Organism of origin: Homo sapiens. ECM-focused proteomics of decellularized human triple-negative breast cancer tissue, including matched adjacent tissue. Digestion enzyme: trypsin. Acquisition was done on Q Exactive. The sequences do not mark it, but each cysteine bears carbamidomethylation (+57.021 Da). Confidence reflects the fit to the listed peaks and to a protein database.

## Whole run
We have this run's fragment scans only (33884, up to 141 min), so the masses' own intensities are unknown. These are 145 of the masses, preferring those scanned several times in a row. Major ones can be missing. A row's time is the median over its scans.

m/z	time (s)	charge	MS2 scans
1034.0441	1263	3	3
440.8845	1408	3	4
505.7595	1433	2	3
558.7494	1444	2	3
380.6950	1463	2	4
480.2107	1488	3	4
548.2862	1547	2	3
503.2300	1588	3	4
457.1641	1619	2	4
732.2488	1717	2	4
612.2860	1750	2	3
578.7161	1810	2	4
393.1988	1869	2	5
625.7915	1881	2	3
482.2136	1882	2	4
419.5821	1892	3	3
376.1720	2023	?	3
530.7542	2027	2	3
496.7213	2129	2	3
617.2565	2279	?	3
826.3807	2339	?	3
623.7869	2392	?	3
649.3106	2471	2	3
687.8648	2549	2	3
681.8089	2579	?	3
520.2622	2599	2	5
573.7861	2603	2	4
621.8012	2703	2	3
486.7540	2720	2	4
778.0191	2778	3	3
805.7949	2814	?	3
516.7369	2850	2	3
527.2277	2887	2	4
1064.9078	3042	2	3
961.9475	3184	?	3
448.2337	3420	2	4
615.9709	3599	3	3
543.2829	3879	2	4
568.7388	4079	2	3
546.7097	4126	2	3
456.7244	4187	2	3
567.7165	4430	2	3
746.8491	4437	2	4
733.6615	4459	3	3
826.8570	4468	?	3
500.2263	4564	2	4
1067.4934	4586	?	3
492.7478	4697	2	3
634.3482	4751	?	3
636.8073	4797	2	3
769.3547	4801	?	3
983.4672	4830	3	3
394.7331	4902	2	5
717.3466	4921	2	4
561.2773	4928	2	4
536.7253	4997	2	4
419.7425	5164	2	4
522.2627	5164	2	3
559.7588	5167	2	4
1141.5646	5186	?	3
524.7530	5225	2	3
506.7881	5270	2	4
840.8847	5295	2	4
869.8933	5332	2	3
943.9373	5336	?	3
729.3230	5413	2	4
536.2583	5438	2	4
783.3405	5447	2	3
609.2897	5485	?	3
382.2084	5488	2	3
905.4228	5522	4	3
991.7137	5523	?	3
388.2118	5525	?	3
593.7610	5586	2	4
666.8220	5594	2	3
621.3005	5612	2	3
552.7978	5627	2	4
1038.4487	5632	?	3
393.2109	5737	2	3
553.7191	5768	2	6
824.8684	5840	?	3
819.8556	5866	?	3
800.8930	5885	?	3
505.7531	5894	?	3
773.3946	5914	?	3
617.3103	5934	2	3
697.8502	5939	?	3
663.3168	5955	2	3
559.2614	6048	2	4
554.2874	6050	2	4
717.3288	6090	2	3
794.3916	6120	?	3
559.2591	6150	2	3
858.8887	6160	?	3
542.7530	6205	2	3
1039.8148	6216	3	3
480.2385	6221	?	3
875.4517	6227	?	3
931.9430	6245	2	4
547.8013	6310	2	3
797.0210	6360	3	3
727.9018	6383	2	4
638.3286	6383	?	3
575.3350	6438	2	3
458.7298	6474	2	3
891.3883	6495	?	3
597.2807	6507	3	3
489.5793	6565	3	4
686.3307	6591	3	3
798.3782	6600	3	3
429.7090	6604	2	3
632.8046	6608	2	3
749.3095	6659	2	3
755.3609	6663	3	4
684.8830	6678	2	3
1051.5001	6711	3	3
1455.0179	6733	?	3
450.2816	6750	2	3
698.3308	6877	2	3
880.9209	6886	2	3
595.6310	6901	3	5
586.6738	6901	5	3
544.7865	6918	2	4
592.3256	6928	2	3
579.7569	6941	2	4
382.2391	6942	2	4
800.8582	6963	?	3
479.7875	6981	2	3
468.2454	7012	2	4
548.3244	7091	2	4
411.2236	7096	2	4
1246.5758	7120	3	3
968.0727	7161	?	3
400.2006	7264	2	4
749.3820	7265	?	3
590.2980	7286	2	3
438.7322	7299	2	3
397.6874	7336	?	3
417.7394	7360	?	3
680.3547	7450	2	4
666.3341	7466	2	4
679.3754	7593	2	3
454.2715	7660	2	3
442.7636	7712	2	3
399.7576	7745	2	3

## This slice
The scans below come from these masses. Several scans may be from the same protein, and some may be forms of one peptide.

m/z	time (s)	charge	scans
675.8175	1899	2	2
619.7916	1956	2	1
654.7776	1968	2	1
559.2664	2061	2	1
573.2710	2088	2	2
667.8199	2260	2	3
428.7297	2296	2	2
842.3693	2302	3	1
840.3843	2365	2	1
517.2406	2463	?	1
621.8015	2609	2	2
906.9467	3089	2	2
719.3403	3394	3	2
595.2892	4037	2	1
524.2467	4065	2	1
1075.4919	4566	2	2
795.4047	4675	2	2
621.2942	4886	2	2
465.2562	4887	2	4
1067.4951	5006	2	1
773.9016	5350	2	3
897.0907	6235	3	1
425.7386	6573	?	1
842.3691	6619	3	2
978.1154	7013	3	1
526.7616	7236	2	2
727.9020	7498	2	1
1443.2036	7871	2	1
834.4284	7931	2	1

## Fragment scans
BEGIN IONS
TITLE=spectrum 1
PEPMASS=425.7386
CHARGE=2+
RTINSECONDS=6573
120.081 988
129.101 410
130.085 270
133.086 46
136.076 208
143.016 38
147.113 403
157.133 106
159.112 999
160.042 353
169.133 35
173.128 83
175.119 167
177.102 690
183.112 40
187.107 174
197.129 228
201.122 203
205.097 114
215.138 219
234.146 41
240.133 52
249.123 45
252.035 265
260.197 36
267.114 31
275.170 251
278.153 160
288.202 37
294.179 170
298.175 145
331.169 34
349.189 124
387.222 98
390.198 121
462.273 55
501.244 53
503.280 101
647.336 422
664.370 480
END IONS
Peptide call: SVTTLAMK
Assignment confidence: 98%
Protein: Protein-arginine deiminase type-4 (PADI4, Q9UM07)
Peak labels:
* 159.112 = a2
* 664.370 = y6
* 647.336 = y6-NH3
* 129.101 = y1-H2O
* 147.113 = y1
* 130.085 = y1-NH3
* 187.107 = b2
* 278.153 = y2
* 349.189 = y3
* 387.222 = internal TTLA
* 462.273 = y4

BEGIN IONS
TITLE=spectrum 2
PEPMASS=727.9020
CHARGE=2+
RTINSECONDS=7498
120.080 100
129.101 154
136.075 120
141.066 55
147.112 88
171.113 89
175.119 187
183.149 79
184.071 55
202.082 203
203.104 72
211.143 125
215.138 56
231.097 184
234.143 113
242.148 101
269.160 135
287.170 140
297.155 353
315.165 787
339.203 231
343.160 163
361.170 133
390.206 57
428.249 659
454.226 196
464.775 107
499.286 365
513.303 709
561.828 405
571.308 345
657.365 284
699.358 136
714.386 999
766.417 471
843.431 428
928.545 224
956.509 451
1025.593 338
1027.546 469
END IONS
Peptide call: [Carbamyl]-GTLLALEGPGLSQR
Assignment confidence: 90%
Protein: Thrombospondin-2 (THBS2, P35442)
Peak labels:
* 714.386 = y7
* 315.165 = b3
* 428.249 = b4
* 1027.546 = y10
* 956.509 = y9
* 843.431 = y8
* 499.286 = b5
* 297.155 = b3-H2O
* 657.365 = y6
* 202.082 = b2
* 175.119 = y1
* 287.170 = a3
* 171.113 = internal GL
* 390.206 = y3
* 215.138 = internal TL
* 184.071 = b2-H2O

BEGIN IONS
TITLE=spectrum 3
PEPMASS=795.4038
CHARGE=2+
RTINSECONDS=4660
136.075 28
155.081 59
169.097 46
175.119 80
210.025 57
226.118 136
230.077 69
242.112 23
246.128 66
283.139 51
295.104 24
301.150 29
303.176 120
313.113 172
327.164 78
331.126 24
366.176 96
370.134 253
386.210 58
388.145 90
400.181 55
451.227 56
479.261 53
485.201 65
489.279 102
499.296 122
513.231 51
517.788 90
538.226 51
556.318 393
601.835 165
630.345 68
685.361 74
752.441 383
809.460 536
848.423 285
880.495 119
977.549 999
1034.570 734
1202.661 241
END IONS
Peptide call: [Carbamyl]-GETGPAGPAGPVGPVGAR
Assignment confidence: 75%
Protein: Collagen alpha-1(I) chain (COL1A1, P02452), if the peptide is right
Peak labels:
* 977.549 = y11
* 1034.570 = y12
* 809.460 = y9
* 556.318 = y6
* 752.441 = y8
* 370.134 = b4-H2O
* 1202.661 = y14
* 313.113 = b3-H2O
* 601.835 = y14^2
* 226.118 = internal GPA
* 499.296 = y5
* 303.176 = y3
* 880.495 = y10
* 489.279 = y11^2
* 388.145 = b4
* 517.788 = y12^2
* 175.119 = y1
* 327.164 = internal TGPA
* 230.077 = b2
* 630.345 = y15^2
* 485.201 = b5
* 155.081 = internal GP
* 451.227 = internal PAGPAG
* 479.261 = internal PAGPVG
* 538.226 = b6-H2O
* 283.139 = internal GPAG
* 169.097 = internal PA
* 331.126 = b3

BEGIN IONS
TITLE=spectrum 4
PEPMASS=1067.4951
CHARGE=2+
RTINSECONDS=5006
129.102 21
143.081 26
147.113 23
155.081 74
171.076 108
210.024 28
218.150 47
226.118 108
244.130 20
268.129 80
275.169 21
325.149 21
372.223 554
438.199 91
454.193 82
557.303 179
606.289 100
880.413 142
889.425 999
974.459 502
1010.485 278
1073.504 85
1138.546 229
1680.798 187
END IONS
Peptide call: GEP[Oxidation]GPP[Oxidation]GPAGFAGPP[Oxidation]GADGQPGAK
Assignment confidence: 35%
Protein: Collagen alpha-1(I) chain (COL1A1, P02452), if the peptide is right
Peak labels:
* 889.425 = y20^2
* 372.223 = y4
* 974.459 = y22^2
* 1010.485 = y11
* 1138.546 = y13
* 1680.798 = y19
* 557.303 = y6
* 880.413 = y20-H2O^2
* 226.118 = internal QP
* 171.076 = internal P[Oxidation]G
* 438.199 = internal P[Oxidation]GPP[Oxidation]G
* 454.193 = b5
* 268.129 = internal P[Oxidation]GP
* 155.081 = internal GP
* 218.150 = y2
* 143.081 = internal P[Oxidation]G-CO
* 147.113 = y1
* 129.102 = y1-H2O
* 325.149 = internal GPP[Oxidation]G
* 275.169 = y3

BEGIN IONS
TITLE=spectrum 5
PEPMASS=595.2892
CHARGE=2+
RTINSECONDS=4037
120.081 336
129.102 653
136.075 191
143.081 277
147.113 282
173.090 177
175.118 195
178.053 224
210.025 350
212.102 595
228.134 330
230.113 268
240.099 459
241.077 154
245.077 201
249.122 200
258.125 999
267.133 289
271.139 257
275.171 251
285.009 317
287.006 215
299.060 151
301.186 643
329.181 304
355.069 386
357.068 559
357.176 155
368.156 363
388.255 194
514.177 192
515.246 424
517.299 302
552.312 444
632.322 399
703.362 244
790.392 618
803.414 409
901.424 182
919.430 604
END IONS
Peptide call: [Carbamyl]-VQESADELQK
Assignment confidence: 90%
Protein: ADP-ribosylation factor 5 (ARF5, P84085)
Peak labels:
* 129.102 = y1-H2O
* 790.392 = y7
* 919.430 = y8
* 515.246 = y9-H2O^2
* 632.322 = y5
* 517.299 = y4
* 147.113 = y1
* 143.081 = b1
* 271.139 = b2
* 275.171 = y2
* 703.362 = y6
* 388.255 = y3
* 901.424 = y8-H2O

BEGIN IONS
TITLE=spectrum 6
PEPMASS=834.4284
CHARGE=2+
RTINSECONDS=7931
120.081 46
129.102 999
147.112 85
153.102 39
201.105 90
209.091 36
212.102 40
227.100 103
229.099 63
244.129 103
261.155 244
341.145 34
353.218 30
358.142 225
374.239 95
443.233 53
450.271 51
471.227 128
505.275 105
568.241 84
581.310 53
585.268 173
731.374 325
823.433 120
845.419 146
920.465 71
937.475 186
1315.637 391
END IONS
Peptide call: [Gln->pyro-Glu]-QLKPMEINPEMLNK
Assignment confidence: 99%
Protein: Ubiquitin carboxyl-terminal hydrolase isozyme L1 (UCHL1, P09936)
Peak labels:
* 129.102 = y1-H2O
* 1315.637 = y11
* 731.374 = y6
* 261.155 = y2
* 358.142 = internal PME
* 937.475 = b8
* 585.268 = internal PMEIN
* 845.419 = y7
* 471.227 = internal PMEI
* 823.433 = b7
* 505.275 = y4
* 244.129 = y2-NH3
* 227.100 = internal PE
* 374.239 = y3
* 201.105 = internal PM-CO
* 147.112 = y1
* 229.099 = internal PM
* 581.310 = b5
* 450.271 = b4
* 212.102 = internal NP
* 209.091 = internal PE-H2O
* 341.145 = internal NPE
* 353.218 = b3

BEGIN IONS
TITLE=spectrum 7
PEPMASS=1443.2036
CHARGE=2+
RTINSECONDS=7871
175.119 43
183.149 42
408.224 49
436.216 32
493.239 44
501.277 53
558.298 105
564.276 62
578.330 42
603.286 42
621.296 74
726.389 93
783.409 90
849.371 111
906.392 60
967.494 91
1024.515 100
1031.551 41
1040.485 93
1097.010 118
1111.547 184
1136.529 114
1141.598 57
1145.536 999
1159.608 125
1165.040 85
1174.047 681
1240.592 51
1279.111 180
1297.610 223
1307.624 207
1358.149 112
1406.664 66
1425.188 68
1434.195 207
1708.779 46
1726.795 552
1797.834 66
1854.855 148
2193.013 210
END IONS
Peptide call: unassigned

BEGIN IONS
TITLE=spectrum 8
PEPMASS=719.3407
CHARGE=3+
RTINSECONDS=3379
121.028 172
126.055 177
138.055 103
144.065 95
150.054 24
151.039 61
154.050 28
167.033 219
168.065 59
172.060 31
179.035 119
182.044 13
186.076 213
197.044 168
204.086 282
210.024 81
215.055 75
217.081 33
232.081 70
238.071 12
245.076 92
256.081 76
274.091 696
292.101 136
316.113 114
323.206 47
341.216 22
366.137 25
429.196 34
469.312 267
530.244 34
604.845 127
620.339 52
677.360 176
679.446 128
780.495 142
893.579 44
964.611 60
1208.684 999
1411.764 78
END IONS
Peptide call: DEAIT[Glycan:O-HexNAc1Hex1NeuAc2]PLPPKK
Assignment confidence: 90%
Protein: Mimecan (OGN, P20774)
Peak labels:
* 1208.684 = Y0
* 274.091 = ox NeuAc-H2O
* 204.086 = ox HexNAc
* 469.312 = y4
* 186.076 = ox HexNAc-H2O
* 780.495 = y7
* 292.101 = ox NeuAc
* 679.446 = y6
* 604.845 = Y0^2
* 316.113 = b3
* 138.055 = ox HexNAc fragment
* 144.065 = ox HexNAc fragment
* 245.076 = b2
* 1411.764 = Y1
* 964.611 = y9
* 168.065 = ox HexNAc-2H2O
* 323.206 = internal PPK
* 893.579 = y8
* 530.244 = b5
* 429.196 = b4
* 217.081 = a2
* 366.137 = ox HexHexNAc

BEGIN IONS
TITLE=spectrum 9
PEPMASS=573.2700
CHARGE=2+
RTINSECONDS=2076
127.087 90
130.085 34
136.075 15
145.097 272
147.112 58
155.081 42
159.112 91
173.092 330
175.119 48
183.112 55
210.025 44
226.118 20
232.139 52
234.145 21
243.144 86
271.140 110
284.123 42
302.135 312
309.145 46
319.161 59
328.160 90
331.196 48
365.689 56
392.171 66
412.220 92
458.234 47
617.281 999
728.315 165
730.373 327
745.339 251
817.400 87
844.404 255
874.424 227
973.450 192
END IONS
Peptide call: TAEVQPQCGR
Assignment confidence: 99%
Protein: Prolyl 3-hydroxylase 1 (P3H1, Q32P28)
Peak labels:
* 617.281 = y5
* 173.092 = b2
* 302.135 = b3
* 145.097 = a2
* 844.404 = y7
* 745.339 = y6
* 973.450 = y8
* 728.315 = y6-NH3
* 392.171 = y3
* 232.139 = y2
* 175.119 = y1
* 309.145 = y5^2
* 284.123 = b3-H2O
* 155.081 = b2-H2O
* 226.118 = internal QP

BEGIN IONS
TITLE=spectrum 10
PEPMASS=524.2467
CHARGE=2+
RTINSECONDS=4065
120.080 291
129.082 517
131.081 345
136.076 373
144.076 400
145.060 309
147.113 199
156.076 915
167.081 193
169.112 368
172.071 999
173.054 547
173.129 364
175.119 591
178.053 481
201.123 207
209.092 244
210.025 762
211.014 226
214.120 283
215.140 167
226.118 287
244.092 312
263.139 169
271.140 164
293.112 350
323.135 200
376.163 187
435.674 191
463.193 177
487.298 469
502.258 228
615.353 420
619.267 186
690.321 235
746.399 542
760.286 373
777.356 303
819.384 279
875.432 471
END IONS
Peptide call: [Carbamyl]-EEMQAQLR
Assignment confidence: 90%
Protein: SUN domain-containing protein 2 (SUN2, Q9UH99)
Peak labels:
* 175.119 = y1
* 173.054 = b1
* 746.399 = y6
* 875.432 = y7
* 487.298 = y4
* 615.353 = y5
* 760.286 = b6
* 145.060 = a1

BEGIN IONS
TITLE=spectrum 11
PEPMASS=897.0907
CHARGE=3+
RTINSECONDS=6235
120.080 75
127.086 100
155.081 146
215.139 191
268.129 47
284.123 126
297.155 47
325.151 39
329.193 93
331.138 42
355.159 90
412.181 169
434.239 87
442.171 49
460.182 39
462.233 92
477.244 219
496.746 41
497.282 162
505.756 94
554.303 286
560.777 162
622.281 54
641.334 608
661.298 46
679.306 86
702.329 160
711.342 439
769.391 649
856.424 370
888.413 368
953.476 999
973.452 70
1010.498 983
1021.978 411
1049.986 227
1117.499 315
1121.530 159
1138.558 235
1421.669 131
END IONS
Peptide call: GFSGLQGPP[Oxidation]GPP[Oxidation]GSPGEQGPSGASGPAGPR
Assignment confidence: 35%
Protein: Collagen alpha-1(I) chain (COL1A1, P02452), if the peptide is right
Peak labels:
* 953.476 = y11
* 1010.498 = y12
* 769.391 = y9
* 641.334 = y7
* 711.342 = y16^2
* 1021.978 = y23^2
* 856.424 = y10
* 888.413 = y20^2
* 554.303 = y6
* 1138.558 = y13
* 477.244 = y11^2
* 412.181 = internal PGEQ
* 560.777 = y13-H2O^2
* 497.282 = y5
* 702.329 = y16-H2O^2
* 1121.530 = y13-NH3
* 155.081 = internal GP
* 1421.669 = y16
* 284.123 = internal PGE
* 127.086 = internal GP-CO
* 505.756 = y12^2
* 329.193 = y3
* 462.233 = b5
* 355.159 = internal PP[Oxidation]GS
* 434.239 = a5
* 120.080 = imm(F)
* 973.452 = y22^2
* 268.129 = internal GPP[Oxidation]
* 331.138 = b4-H2O
* 496.746 = y12-H2O^2
* 325.151 = internal GPP[Oxidation]G

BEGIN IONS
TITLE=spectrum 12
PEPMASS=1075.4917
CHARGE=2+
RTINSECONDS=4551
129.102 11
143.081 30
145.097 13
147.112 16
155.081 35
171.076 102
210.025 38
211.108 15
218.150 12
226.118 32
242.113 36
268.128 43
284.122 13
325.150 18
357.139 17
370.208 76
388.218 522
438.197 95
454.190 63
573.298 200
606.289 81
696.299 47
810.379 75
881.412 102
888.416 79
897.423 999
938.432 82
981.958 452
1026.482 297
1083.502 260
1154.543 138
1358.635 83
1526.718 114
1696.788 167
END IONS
Peptide call: GEP[Oxidation]GPP[Oxidation]GPAGFAGPP[Oxidation]GADGQP[Oxidation]GAK
Assignment confidence: 35%
Protein: Collagen alpha-1(I) chain (COL1A1, P02452), if the peptide is right
Peak labels:
* 897.423 = y20^2
* 388.218 = y4
* 1026.482 = y11
* 1083.502 = y12
* 573.298 = y6
* 1696.788 = y19
* 1154.543 = y13
* 1526.718 = y17
* 171.076 = internal P[Oxidation]G
* 438.197 = internal P[Oxidation]GPP[Oxidation]G
* 1358.635 = y15
* 888.416 = y20-H2O^2
* 370.208 = y4-H2O
* 454.190 = b5
* 268.128 = internal P[Oxidation]GP
* 242.113 = internal QP[Oxidation]
* 155.081 = internal GP
* 226.118 = internal GPA
* 143.081 = internal P[Oxidation]G-CO
* 325.150 = internal GPP[Oxidation]G
* 357.139 = b4
* 147.112 = y1
* 211.108 = internal PP[Oxidation]
* 218.150 = y2
* 129.102 = y1-H2O

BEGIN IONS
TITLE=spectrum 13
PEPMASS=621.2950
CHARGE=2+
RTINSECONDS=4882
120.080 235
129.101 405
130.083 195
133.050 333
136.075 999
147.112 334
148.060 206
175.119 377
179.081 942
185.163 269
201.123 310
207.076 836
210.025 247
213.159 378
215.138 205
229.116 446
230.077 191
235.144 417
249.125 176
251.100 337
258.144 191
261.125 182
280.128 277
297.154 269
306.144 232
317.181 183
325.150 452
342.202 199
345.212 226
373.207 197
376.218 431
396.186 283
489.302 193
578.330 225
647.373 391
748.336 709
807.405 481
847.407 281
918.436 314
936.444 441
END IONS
Peptide call: [Carbamyl]-YVECSALTQK
Assignment confidence: 85%
Protein: Cell division control protein 42 homolog (CDC42, P60953) (or a close relative)
Peak labels:
* 136.075 = imm(Y)
* 179.081 = a1
* 207.076 = b1
* 807.405 = y7
* 229.116 = internal VE
* 936.444 = y8
* 376.218 = y3
* 129.101 = y1-H2O
* 647.373 = y6
* 147.112 = y1
* 918.436 = y8-H2O
* 201.123 = internal VE-CO
* 306.144 = b2
* 215.138 = internal LT
* 373.207 = internal SALT
* 489.302 = y4
* 258.144 = y2-NH3

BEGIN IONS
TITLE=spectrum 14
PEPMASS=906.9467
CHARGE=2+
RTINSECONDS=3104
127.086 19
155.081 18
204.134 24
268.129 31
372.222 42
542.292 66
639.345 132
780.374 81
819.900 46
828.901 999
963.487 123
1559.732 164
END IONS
Peptide call: VGPP[Oxidation]GPSGNAGPP[Oxidation]GPP[Oxidation]GPAGK
Assignment confidence: 35%
Protein: Collagen alpha-1(I) chain (COL1A1, P02452), if the peptide is right
Peak labels:
* 828.901 = y19^2
* 1559.732 = y18
* 639.345 = y7
* 963.487 = y11
* 780.374 = y18^2
* 542.292 = y6
* 819.900 = y19-H2O^2
* 372.222 = y4
* 268.129 = internal GPP[Oxidation]
* 204.134 = y2
* 127.086 = internal GP-CO
* 155.081 = internal GP

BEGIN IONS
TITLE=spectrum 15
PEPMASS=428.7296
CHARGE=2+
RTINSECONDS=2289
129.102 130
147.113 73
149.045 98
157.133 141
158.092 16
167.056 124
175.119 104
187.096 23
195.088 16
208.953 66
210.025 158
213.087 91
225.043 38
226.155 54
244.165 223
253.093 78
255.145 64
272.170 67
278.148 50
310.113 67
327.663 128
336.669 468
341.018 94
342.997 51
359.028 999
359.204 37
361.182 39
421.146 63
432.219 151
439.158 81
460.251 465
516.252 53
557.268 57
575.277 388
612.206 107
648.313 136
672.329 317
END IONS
Peptide call: IAPDTSPR
Assignment confidence: 99%
Protein: S-formylglutathione hydrolase (ESD, P10768)
Peak labels:
* 336.669 = y6^2
* 460.251 = y4
* 575.277 = y5
* 672.329 = y6
* 157.133 = a2
* 327.663 = y6-H2O^2
* 175.119 = y1
* 213.087 = internal PD
* 272.170 = y2
* 255.145 = y2-NH3
* 557.268 = y5-H2O
* 359.204 = y3
* 158.092 = y1-NH3

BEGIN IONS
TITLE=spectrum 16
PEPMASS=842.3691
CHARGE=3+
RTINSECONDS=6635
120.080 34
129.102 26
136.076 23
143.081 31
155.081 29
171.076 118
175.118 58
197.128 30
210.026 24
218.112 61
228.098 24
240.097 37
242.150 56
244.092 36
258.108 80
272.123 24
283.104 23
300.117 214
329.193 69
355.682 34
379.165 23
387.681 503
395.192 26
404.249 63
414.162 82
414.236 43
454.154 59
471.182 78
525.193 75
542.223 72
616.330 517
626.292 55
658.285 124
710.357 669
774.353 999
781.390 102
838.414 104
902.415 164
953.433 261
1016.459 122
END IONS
Peptide call: GDAGP[Oxidation]AGPKGEP[Oxidation]GSP[Oxidation]GENGAP[Oxidation]GQM[Oxidation]GPR
Assignment confidence: 40%
Protein: Collagen alpha-1(I) chain (COL1A1, P02452), if the peptide is right
Peak labels:
* 774.353 = y7
* 710.357 = y7-CH4SO
* 387.681 = y7^2
* 953.433 = b11
* 300.117 = internal GEP[Oxidation]
* 902.415 = y9
* 658.285 = y13^2
* 1016.459 = y10
* 171.076 = internal GP[Oxidation]
* 838.414 = y9-CH4SO
* 781.390 = y8-CH4SO
* 414.162 = b5
* 258.108 = internal P[Oxidation]GS
* 471.182 = internal P[Oxidation]GENG
* 542.223 = b7
* 329.193 = y3
* 175.118 = y1
* 626.292 = y13-CH4SO^2
* 240.097 = internal P[Oxidation]GS-H2O
* 244.092 = b3
* 355.682 = y7-CH4SO^2
* 143.081 = internal GP[Oxidation]-CO
* 155.081 = internal GP
* 283.104 = b4-H2O
* 379.165 = y7-NH3^2

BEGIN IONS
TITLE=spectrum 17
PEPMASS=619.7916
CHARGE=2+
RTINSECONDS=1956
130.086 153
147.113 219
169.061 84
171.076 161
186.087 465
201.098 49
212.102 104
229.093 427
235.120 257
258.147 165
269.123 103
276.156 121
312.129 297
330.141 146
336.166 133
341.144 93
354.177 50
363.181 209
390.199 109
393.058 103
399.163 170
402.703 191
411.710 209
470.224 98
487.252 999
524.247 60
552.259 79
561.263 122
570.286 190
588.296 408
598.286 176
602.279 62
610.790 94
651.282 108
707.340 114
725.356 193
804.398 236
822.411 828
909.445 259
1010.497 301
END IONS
Peptide call: [Carbamyl]-GQTSPHTPNEK
Assignment confidence: 90%
Protein: Prolyl 3-hydroxylase 1 (P3H1, Q32P28)
Peak labels:
* 487.252 = y4
* 822.411 = y7
* 229.093 = b2
* 588.296 = y5
* 1010.497 = y9
* 312.129 = b3-H2O
* 909.445 = y8
* 235.120 = internal PH
* 804.398 = y7-H2O
* 147.113 = y1
* 363.181 = y6^2
* 411.710 = y7^2
* 725.356 = y6
* 402.703 = y7-H2O^2
* 570.286 = y5-H2O
* 399.163 = b4-H2O
* 258.147 = y2-H2O
* 130.086 = y1-NH3
* 330.141 = b3
* 336.166 = internal PHT
* 561.263 = y10-NH3^2
* 276.156 = y2
* 707.340 = y6-H2O
* 390.199 = y3
* 651.282 = b6
* 212.102 = internal PN
* 470.224 = y4-NH3
* 610.790 = precursor-H2O^2
* 341.144 = internal PNE
* 354.177 = y6-H2O^2
* 201.098 = a2

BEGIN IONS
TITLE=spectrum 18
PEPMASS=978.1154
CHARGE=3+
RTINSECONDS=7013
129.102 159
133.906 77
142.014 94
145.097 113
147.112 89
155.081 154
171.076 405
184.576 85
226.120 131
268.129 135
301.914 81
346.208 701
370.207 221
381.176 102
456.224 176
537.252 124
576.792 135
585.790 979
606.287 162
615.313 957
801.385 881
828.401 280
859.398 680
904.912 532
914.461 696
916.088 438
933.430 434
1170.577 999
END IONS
Peptide call: GEP[Oxidation]GPP[Oxidation]GPAGFAGPP[Oxidation]GADGQP[Oxidation]GAKGEPGDAGAK
Assignment confidence: 30%
Protein: Collagen alpha-1(I) chain (COL1A1, P02452), if the peptide is right
Peak labels:
* 1170.577 = y13
* 585.790 = y13^2
* 615.313 = y7
* 801.385 = y9
* 346.208 = y4
* 904.912 = y20^2
* 933.430 = y21^2
* 171.076 = internal P[Oxidation]G
* 370.207 = internal P[Oxidation]GAK
* 456.224 = y10-H2O^2
* 129.102 = y1-H2O
* 155.081 = internal GP
* 268.129 = internal P[Oxidation]GP
* 576.792 = y13-H2O^2
* 226.120 = internal GPA
* 381.176 = internal P[Oxidation]GPP[Oxidation]
* 147.112 = y1

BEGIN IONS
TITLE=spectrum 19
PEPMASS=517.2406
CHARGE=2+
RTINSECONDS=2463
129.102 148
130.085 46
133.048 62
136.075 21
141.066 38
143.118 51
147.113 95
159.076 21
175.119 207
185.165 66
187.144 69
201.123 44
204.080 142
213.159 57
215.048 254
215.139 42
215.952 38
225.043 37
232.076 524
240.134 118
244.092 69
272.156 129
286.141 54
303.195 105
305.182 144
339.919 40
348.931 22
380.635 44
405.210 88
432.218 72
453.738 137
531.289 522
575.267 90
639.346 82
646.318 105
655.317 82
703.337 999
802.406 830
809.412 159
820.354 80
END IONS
Peptide call: ACVGDVQER
Assignment confidence: 99%
Protein: Thrombospondin-2 (THBS2, P35442)
Peak labels:
* 703.337 = y6
* 802.406 = y7
* 232.076 = b2
* 531.289 = y4
* 175.119 = y1
* 204.080 = a2
* 646.318 = y5
* 432.218 = y3

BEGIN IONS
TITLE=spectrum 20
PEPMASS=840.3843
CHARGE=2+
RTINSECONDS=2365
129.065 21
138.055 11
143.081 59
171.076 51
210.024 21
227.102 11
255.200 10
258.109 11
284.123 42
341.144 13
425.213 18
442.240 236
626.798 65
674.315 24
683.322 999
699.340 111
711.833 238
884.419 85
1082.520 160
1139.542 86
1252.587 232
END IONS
Peptide call: GAEGP[Oxidation]P[Oxidation]GPTGQAGEP[Oxidation]GPR
Assignment confidence: 70%
Protein: Collagen alpha-3(V) chain (COL5A3, P25940), if the peptide is right
Peak labels:
* 683.322 = y14^2
* 711.833 = y15^2
* 442.240 = y4
* 1252.587 = y13
* 1082.520 = y11
* 699.340 = y7
* 1139.542 = y12
* 884.419 = y9
* 626.798 = y13^2
* 143.081 = internal GP[Oxidation]-CO
* 171.076 = internal GP[Oxidation]
* 284.123 = internal GP[Oxidation]P[Oxidation]
* 674.315 = y14-H2O^2
* 129.065 = b2
* 425.213 = y4-NH3
* 341.144 = internal GP[Oxidation]P[Oxidation]G
* 258.109 = b3
* 227.102 = internal P[Oxidation]P[Oxidation]

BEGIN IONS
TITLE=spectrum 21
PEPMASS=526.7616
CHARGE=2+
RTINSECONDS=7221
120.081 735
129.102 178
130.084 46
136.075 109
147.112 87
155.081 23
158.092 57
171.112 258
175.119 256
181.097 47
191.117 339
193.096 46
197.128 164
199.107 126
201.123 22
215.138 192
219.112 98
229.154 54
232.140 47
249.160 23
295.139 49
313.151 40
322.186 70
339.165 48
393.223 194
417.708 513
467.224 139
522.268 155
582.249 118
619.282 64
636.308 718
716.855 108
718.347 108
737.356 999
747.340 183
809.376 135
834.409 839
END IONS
Peptide call: FAPTNEAFR
Assignment confidence: 99%
Protein: Transforming growth factor-beta-induced protein ig-h3 (TGFBI, Q15582)
Peak labels:
* 737.356 = y6
* 834.409 = y7
* 120.081 = imm(F)
* 636.308 = y5
* 417.708 = y7^2
* 191.117 = a2
* 171.112 = internal PT-CO
* 175.119 = y1
* 393.223 = y3
* 522.268 = y4
* 199.107 = internal PT
* 219.112 = b2
* 322.186 = y2
* 619.282 = y5-NH3
* 158.092 = y1-NH3
* 295.139 = internal PTN-H2O
* 181.097 = internal PT-H2O
* 313.151 = internal PTN

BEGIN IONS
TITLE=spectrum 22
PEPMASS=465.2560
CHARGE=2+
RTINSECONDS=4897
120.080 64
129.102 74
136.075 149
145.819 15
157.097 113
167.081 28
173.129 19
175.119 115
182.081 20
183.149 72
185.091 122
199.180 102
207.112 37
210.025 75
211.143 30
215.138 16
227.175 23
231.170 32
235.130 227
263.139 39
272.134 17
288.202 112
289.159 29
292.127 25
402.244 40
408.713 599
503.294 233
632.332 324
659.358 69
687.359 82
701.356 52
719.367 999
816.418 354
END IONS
Peptide call: IPSETLNR
Assignment confidence: 99%
Protein: Transforming growth factor-beta-induced protein ig-h3 (TGFBI, Q15582)
Peak labels:
* 719.367 = y6
* 408.713 = y7^2
* 816.418 = y7
* 632.332 = y5
* 503.294 = y4
* 185.091 = internal PS
* 175.119 = y1
* 157.097 = internal PS-CO
* 183.149 = a2
* 701.356 = y6-H2O
* 402.244 = y3
* 211.143 = b2
* 289.159 = y2
* 167.081 = internal PS-H2O
* 272.134 = y2-NH3
* 215.138 = internal TL

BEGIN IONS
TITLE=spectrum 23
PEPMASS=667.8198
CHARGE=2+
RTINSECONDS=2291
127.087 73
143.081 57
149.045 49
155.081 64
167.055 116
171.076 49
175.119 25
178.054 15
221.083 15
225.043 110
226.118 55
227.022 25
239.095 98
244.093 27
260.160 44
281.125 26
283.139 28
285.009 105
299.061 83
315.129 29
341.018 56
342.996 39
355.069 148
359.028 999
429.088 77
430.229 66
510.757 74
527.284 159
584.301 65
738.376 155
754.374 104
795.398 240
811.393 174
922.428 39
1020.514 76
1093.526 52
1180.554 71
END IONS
Peptide call: GPSGPQGP[Oxidation]GGPP[Oxidation]GP[Oxidation]K
Assignment confidence: 55%
Protein: Collagen alpha-1(I) chain (COL1A1, P02452), if the peptide is right
Peak labels:
* 811.393 = y9
* 527.284 = y5
* 754.374 = y8
* 127.087 = a2
* 1180.554 = y13
* 430.229 = y4
* 584.301 = y6
* 155.081 = b2
* 1093.526 = y12
* 260.160 = y2
* 922.428 = y10-NH3
* 283.139 = internal GPQ
* 281.125 = b4-H2O

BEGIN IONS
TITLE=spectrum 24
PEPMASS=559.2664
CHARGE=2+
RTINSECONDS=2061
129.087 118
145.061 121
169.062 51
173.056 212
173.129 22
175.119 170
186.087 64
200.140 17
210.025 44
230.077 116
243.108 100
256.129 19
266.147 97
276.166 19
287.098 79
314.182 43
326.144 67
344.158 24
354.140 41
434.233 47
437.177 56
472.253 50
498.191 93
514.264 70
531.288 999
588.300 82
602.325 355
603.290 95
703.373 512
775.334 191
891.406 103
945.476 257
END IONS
Peptide call: [Carbamyl]-EGGQTAPASTR
Assignment confidence: 90%
Protein: Gelsolin (GSN, P06396)
Peak labels:
* 531.288 = y5
* 703.373 = y7
* 602.325 = y6
* 945.476 = y10
* 173.056 = b1
* 175.119 = y1
* 145.061 = a1
* 230.077 = b2
* 243.108 = internal GGQ
* 266.147 = y5^2
* 498.191 = b5-H2O
* 287.098 = b3
* 514.264 = y5-NH3
* 186.087 = internal GQ
* 434.233 = y4
* 344.158 = internal GGQT
* 276.166 = y2
* 256.129 = internal PAS

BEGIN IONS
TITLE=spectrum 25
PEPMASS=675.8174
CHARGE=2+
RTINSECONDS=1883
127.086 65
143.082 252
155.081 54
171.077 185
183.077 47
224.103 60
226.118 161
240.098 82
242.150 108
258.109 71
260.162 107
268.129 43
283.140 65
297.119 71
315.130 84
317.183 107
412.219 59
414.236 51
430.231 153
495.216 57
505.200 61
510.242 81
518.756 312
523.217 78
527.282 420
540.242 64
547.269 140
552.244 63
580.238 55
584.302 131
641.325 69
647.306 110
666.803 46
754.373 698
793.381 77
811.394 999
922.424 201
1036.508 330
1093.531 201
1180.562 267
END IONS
Peptide call: GP[Oxidation]SGPQGP[Oxidation]GGPP[Oxidation]GP[Oxidation]K
Assignment confidence: 75%
Protein: Collagen alpha-1(I) chain (COL1A1, P02452), if the peptide is right
Peak labels:
* 811.394 = y9
* 754.373 = y8
* 527.282 = y5
* 1036.508 = y11
* 518.756 = y11^2
* 1180.562 = y13
* 143.082 = a2
* 922.424 = y10-NH3
* 1093.531 = y12
* 171.077 = b2
* 226.118 = internal PQ
* 430.231 = y4
* 547.269 = y12^2
* 584.302 = y6
* 647.306 = y14^2
* 242.150 = y2-H2O
* 317.183 = y3
* 260.162 = y2
* 315.130 = b4
* 240.098 = b3-H2O
* 510.242 = y11-NH3^2
* 523.217 = b6-NH3
* 297.119 = b4-H2O
* 258.109 = b3
* 641.325 = y7
* 127.086 = internal GP-CO
* 283.140 = internal GPQ
* 540.242 = b6
* 412.219 = y4-H2O
* 580.238 = b7-NH3
* 155.081 = internal GP
* 268.129 = internal GPP[Oxidation]

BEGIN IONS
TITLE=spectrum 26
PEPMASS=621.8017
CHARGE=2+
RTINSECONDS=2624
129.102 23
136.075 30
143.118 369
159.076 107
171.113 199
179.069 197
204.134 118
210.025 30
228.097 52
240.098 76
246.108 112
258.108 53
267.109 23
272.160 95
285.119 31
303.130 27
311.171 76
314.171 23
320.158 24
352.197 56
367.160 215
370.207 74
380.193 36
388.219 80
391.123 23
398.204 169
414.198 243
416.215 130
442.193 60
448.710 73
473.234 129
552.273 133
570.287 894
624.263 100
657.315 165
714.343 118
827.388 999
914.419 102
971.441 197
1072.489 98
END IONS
Peptide call: GLTGSP[Oxidation]GSPGPDGK
Assignment confidence: 75%
Protein: Collagen alpha-1(I) chain (COL1A1, P02452), if the peptide is right
Peak labels:
* 827.388 = b10
* 570.287 = y6
* 143.118 = a2
* 414.198 = y9^2
* 367.160 = internal PGPD
* 171.113 = b2
* 971.441 = y11
* 398.204 = b5-H2O
* 657.315 = y7
* 552.273 = y6-H2O
* 416.215 = b5
* 473.234 = y5
* 204.134 = y2
* 714.343 = y8
* 246.108 = internal TGS
* 159.076 = internal TG
* 914.419 = y10
* 1072.489 = y12
* 272.160 = b3
* 388.219 = a5
* 240.098 = internal GSP[Oxidation]-H2O
* 311.171 = b4-H2O
* 448.710 = y10-H2O^2
* 258.108 = internal GSP[Oxidation]
* 228.097 = internal TGS-H2O
* 320.158 = y7-H2O^2
* 129.102 = y1-H2O

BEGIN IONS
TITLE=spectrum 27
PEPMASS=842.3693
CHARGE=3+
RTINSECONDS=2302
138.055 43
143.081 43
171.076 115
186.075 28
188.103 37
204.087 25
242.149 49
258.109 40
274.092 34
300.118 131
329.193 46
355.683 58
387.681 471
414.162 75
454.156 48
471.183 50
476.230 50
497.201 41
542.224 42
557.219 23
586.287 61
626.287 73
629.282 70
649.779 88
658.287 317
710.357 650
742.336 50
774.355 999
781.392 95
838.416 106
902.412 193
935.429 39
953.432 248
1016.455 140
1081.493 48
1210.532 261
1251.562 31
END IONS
Peptide call: GDAGP[Oxidation]AGPKGEP[Oxidation]GSP[Oxidation]GENGAP[Oxidation]GQM[Oxidation]GPR
Assignment confidence: 35%
Protein: Collagen alpha-1(I) chain (COL1A1, P02452), if the peptide is right
Peak labels:
* 774.355 = y7
* 710.357 = y7-CH4SO
* 387.681 = y7^2
* 658.287 = y13^2
* 1210.532 = b14
* 953.432 = b11
* 902.412 = y9
* 1016.455 = y10
* 300.118 = internal GEP[Oxidation]
* 171.076 = internal GP[Oxidation]
* 838.416 = y9-CH4SO
* 781.392 = y8-CH4SO
* 649.779 = y13-NH3^2
* 414.162 = b5
* 626.287 = y13-CH4SO^2
* 355.683 = y7-CH4SO^2
* 476.230 = y4
* 471.183 = internal P[Oxidation]GENG
* 329.193 = y3
* 143.081 = internal GP[Oxidation]-CO
* 542.224 = b7
* 258.109 = internal P[Oxidation]GS
* 935.429 = b11-H2O
* 557.219 = internal P[Oxidation]GSP[Oxidation]GE

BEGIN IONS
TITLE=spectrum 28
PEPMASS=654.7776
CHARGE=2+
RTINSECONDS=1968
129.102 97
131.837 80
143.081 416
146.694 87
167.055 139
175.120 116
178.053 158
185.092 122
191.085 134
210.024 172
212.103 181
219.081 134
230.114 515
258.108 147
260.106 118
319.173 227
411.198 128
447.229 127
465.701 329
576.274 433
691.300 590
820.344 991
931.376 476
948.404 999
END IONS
Peptide call: AASMQEDEQSGR
Assignment confidence: 99%
Protein: Vesicle-trafficking protein SEC22b (SEC22B, O75396)
Peak labels:
* 948.404 = y8
* 820.344 = y7
* 691.300 = y6
* 230.114 = b3
* 931.376 = y8-NH3
* 576.274 = y5
* 143.081 = b2
* 465.701 = y8-H2O^2
* 319.173 = y3
* 212.103 = b3-H2O
* 258.108 = internal QE
* 219.081 = internal SM
* 191.085 = internal SM-CO
* 447.229 = y4
* 260.106 = internal MQ
* 175.120 = y1

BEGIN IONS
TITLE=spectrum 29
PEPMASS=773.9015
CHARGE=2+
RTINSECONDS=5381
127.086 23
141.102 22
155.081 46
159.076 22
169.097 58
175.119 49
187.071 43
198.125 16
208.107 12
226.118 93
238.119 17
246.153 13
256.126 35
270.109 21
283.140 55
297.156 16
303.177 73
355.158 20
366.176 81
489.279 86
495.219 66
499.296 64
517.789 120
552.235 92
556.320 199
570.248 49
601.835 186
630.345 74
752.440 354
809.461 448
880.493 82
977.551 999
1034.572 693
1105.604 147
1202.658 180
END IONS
Peptide call: GETGPAGPAGPVGPVGAR
Assignment confidence: 99%
Protein: Collagen alpha-1(I) chain (COL1A1, P02452)
Peak labels:
* 977.551 = y11
* 1034.572 = y12
* 809.461 = y9
* 752.440 = y8
* 556.320 = y6
* 601.835 = y14^2
* 1202.658 = y14
* 1105.604 = y13
* 517.789 = y12^2
* 226.118 = internal GPA
* 552.235 = b7-H2O
* 489.279 = y11^2
* 880.493 = y10
* 630.345 = y15^2
* 303.177 = y3
* 495.219 = b6-H2O
* 499.296 = y5
* 169.097 = internal PA
* 283.140 = internal GPAG
* 570.248 = b7
* 175.119 = y1
* 155.081 = internal GP
* 187.071 = b2
* 256.126 = internal TGP
* 127.086 = internal GP-CO
* 141.102 = internal PA-CO
* 159.076 = a2
* 270.109 = b3-H2O
* 238.119 = internal TGP-H2O
* 297.156 = internal AGPA
* 246.153 = y2

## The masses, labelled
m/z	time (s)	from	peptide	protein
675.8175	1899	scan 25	GP[Oxidation]SGPQGP[Oxidation]GGPP[Oxidation]GP[Oxidation]K (uncertain)	COL1A1, if the peptide is right
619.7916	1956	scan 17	[Carbamyl]-GQTSPHTPNEK	P3H1
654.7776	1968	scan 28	AASMQEDEQSGR	SEC22B
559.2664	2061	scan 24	[Carbamyl]-EGGQTAPASTR	GSN
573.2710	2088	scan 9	TAEVQPQCGR	P3H1
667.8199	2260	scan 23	GPSGPQGP[Oxidation]GGPP[Oxidation]GP[Oxidation]K (uncertain)	COL1A1, if the peptide is right
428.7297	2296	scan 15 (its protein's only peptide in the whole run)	IAPDTSPR	ESD (rests on one peptide)
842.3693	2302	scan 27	GDAGP[Oxidation]AGPKGEP[Oxidation]GSP[Oxidation]GENGAP[Oxidation]GQM[Oxidation]GPR (only a guess)	COL1A1, if the peptide is right
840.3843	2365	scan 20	GAEGP[Oxidation]P[Oxidation]GPTGQAGEP[Oxidation]GPR (uncertain)	COL5A3, if the peptide is right
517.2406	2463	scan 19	ACVGDVQER	THBS2
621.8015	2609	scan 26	GLTGSP[Oxidation]GSPGPDGK (uncertain)	COL1A1, if the peptide is right
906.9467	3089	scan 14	VGPP[Oxidation]GPSGNAGPP[Oxidation]GPP[Oxidation]GPAGK (only a guess)	COL1A1, if the peptide is right
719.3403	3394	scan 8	DEAIT[Glycan:O-HexNAc1Hex1NeuAc2]PLPPKK	OGN
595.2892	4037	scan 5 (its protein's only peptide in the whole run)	[Carbamyl]-VQESADELQK	ARF5 (rests on one peptide)
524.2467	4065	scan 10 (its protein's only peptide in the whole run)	[Carbamyl]-EEMQAQLR	SUN2 (rests on one peptide)
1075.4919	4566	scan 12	GEP[Oxidation]GPP[Oxidation]GPAGFAGPP[Oxidation]GADGQP[Oxidation]GAK (only a guess)	COL1A1, if the peptide is right
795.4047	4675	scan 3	[Carbamyl]-GETGPAGPAGPVGPVGAR (uncertain)	COL1A1, if the peptide is right
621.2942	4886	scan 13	[Carbamyl]-YVECSALTQK	CDC42 (or a close relative)
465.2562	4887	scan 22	IPSETLNR	TGFBI
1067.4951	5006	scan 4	GEP[Oxidation]GPP[Oxidation]GPAGFAGPP[Oxidation]GADGQPGAK (only a guess)	COL1A1, if the peptide is right
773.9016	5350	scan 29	GETGPAGPAGPVGPVGAR	COL1A1
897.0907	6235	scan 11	GFSGLQGPP[Oxidation]GPP[Oxidation]GSPGEQGPSGASGPAGPR (only a guess)	COL1A1, if the peptide is right
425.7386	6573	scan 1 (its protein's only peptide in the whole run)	SVTTLAMK	PADI4 (rests on one peptide)
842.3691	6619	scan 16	GDAGP[Oxidation]AGPKGEP[Oxidation]GSP[Oxidation]GENGAP[Oxidation]GQM[Oxidation]GPR (only a guess)	COL1A1, if the peptide is right
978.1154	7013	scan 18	GEP[Oxidation]GPP[Oxidation]GPAGFAGPP[Oxidation]GADGQP[Oxidation]GAKGEPGDAGAK (only a guess)	COL1A1, if the peptide is right
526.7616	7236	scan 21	FAPTNEAFR	TGFBI
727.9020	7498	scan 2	[Carbamyl]-GTLLALEGPGLSQR	THBS2
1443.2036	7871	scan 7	no label	-
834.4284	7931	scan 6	[Gln->pyro-Glu]-QLKPMEINPEMLNK	UCHL1

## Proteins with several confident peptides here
- Scans 2 and 19: 2 peptides of Thrombospondin-2 (THBS2, P35442). These scans cover residues 98-111 and 532-540 of its 1172 residues.
- Scans 9 and 17: 2 peptides of Prolyl 3-hydroxylase 1 (P3H1, Q32P28). These scans cover residues 502-512 and 638-647 of its 736 residues.
- Scans 21 and 22: 2 peptides of Transforming growth factor-beta-induced protein ig-h3 (TGFBI, Q15582). These scans cover residues 288-295 and 540-548 of its 683 residues.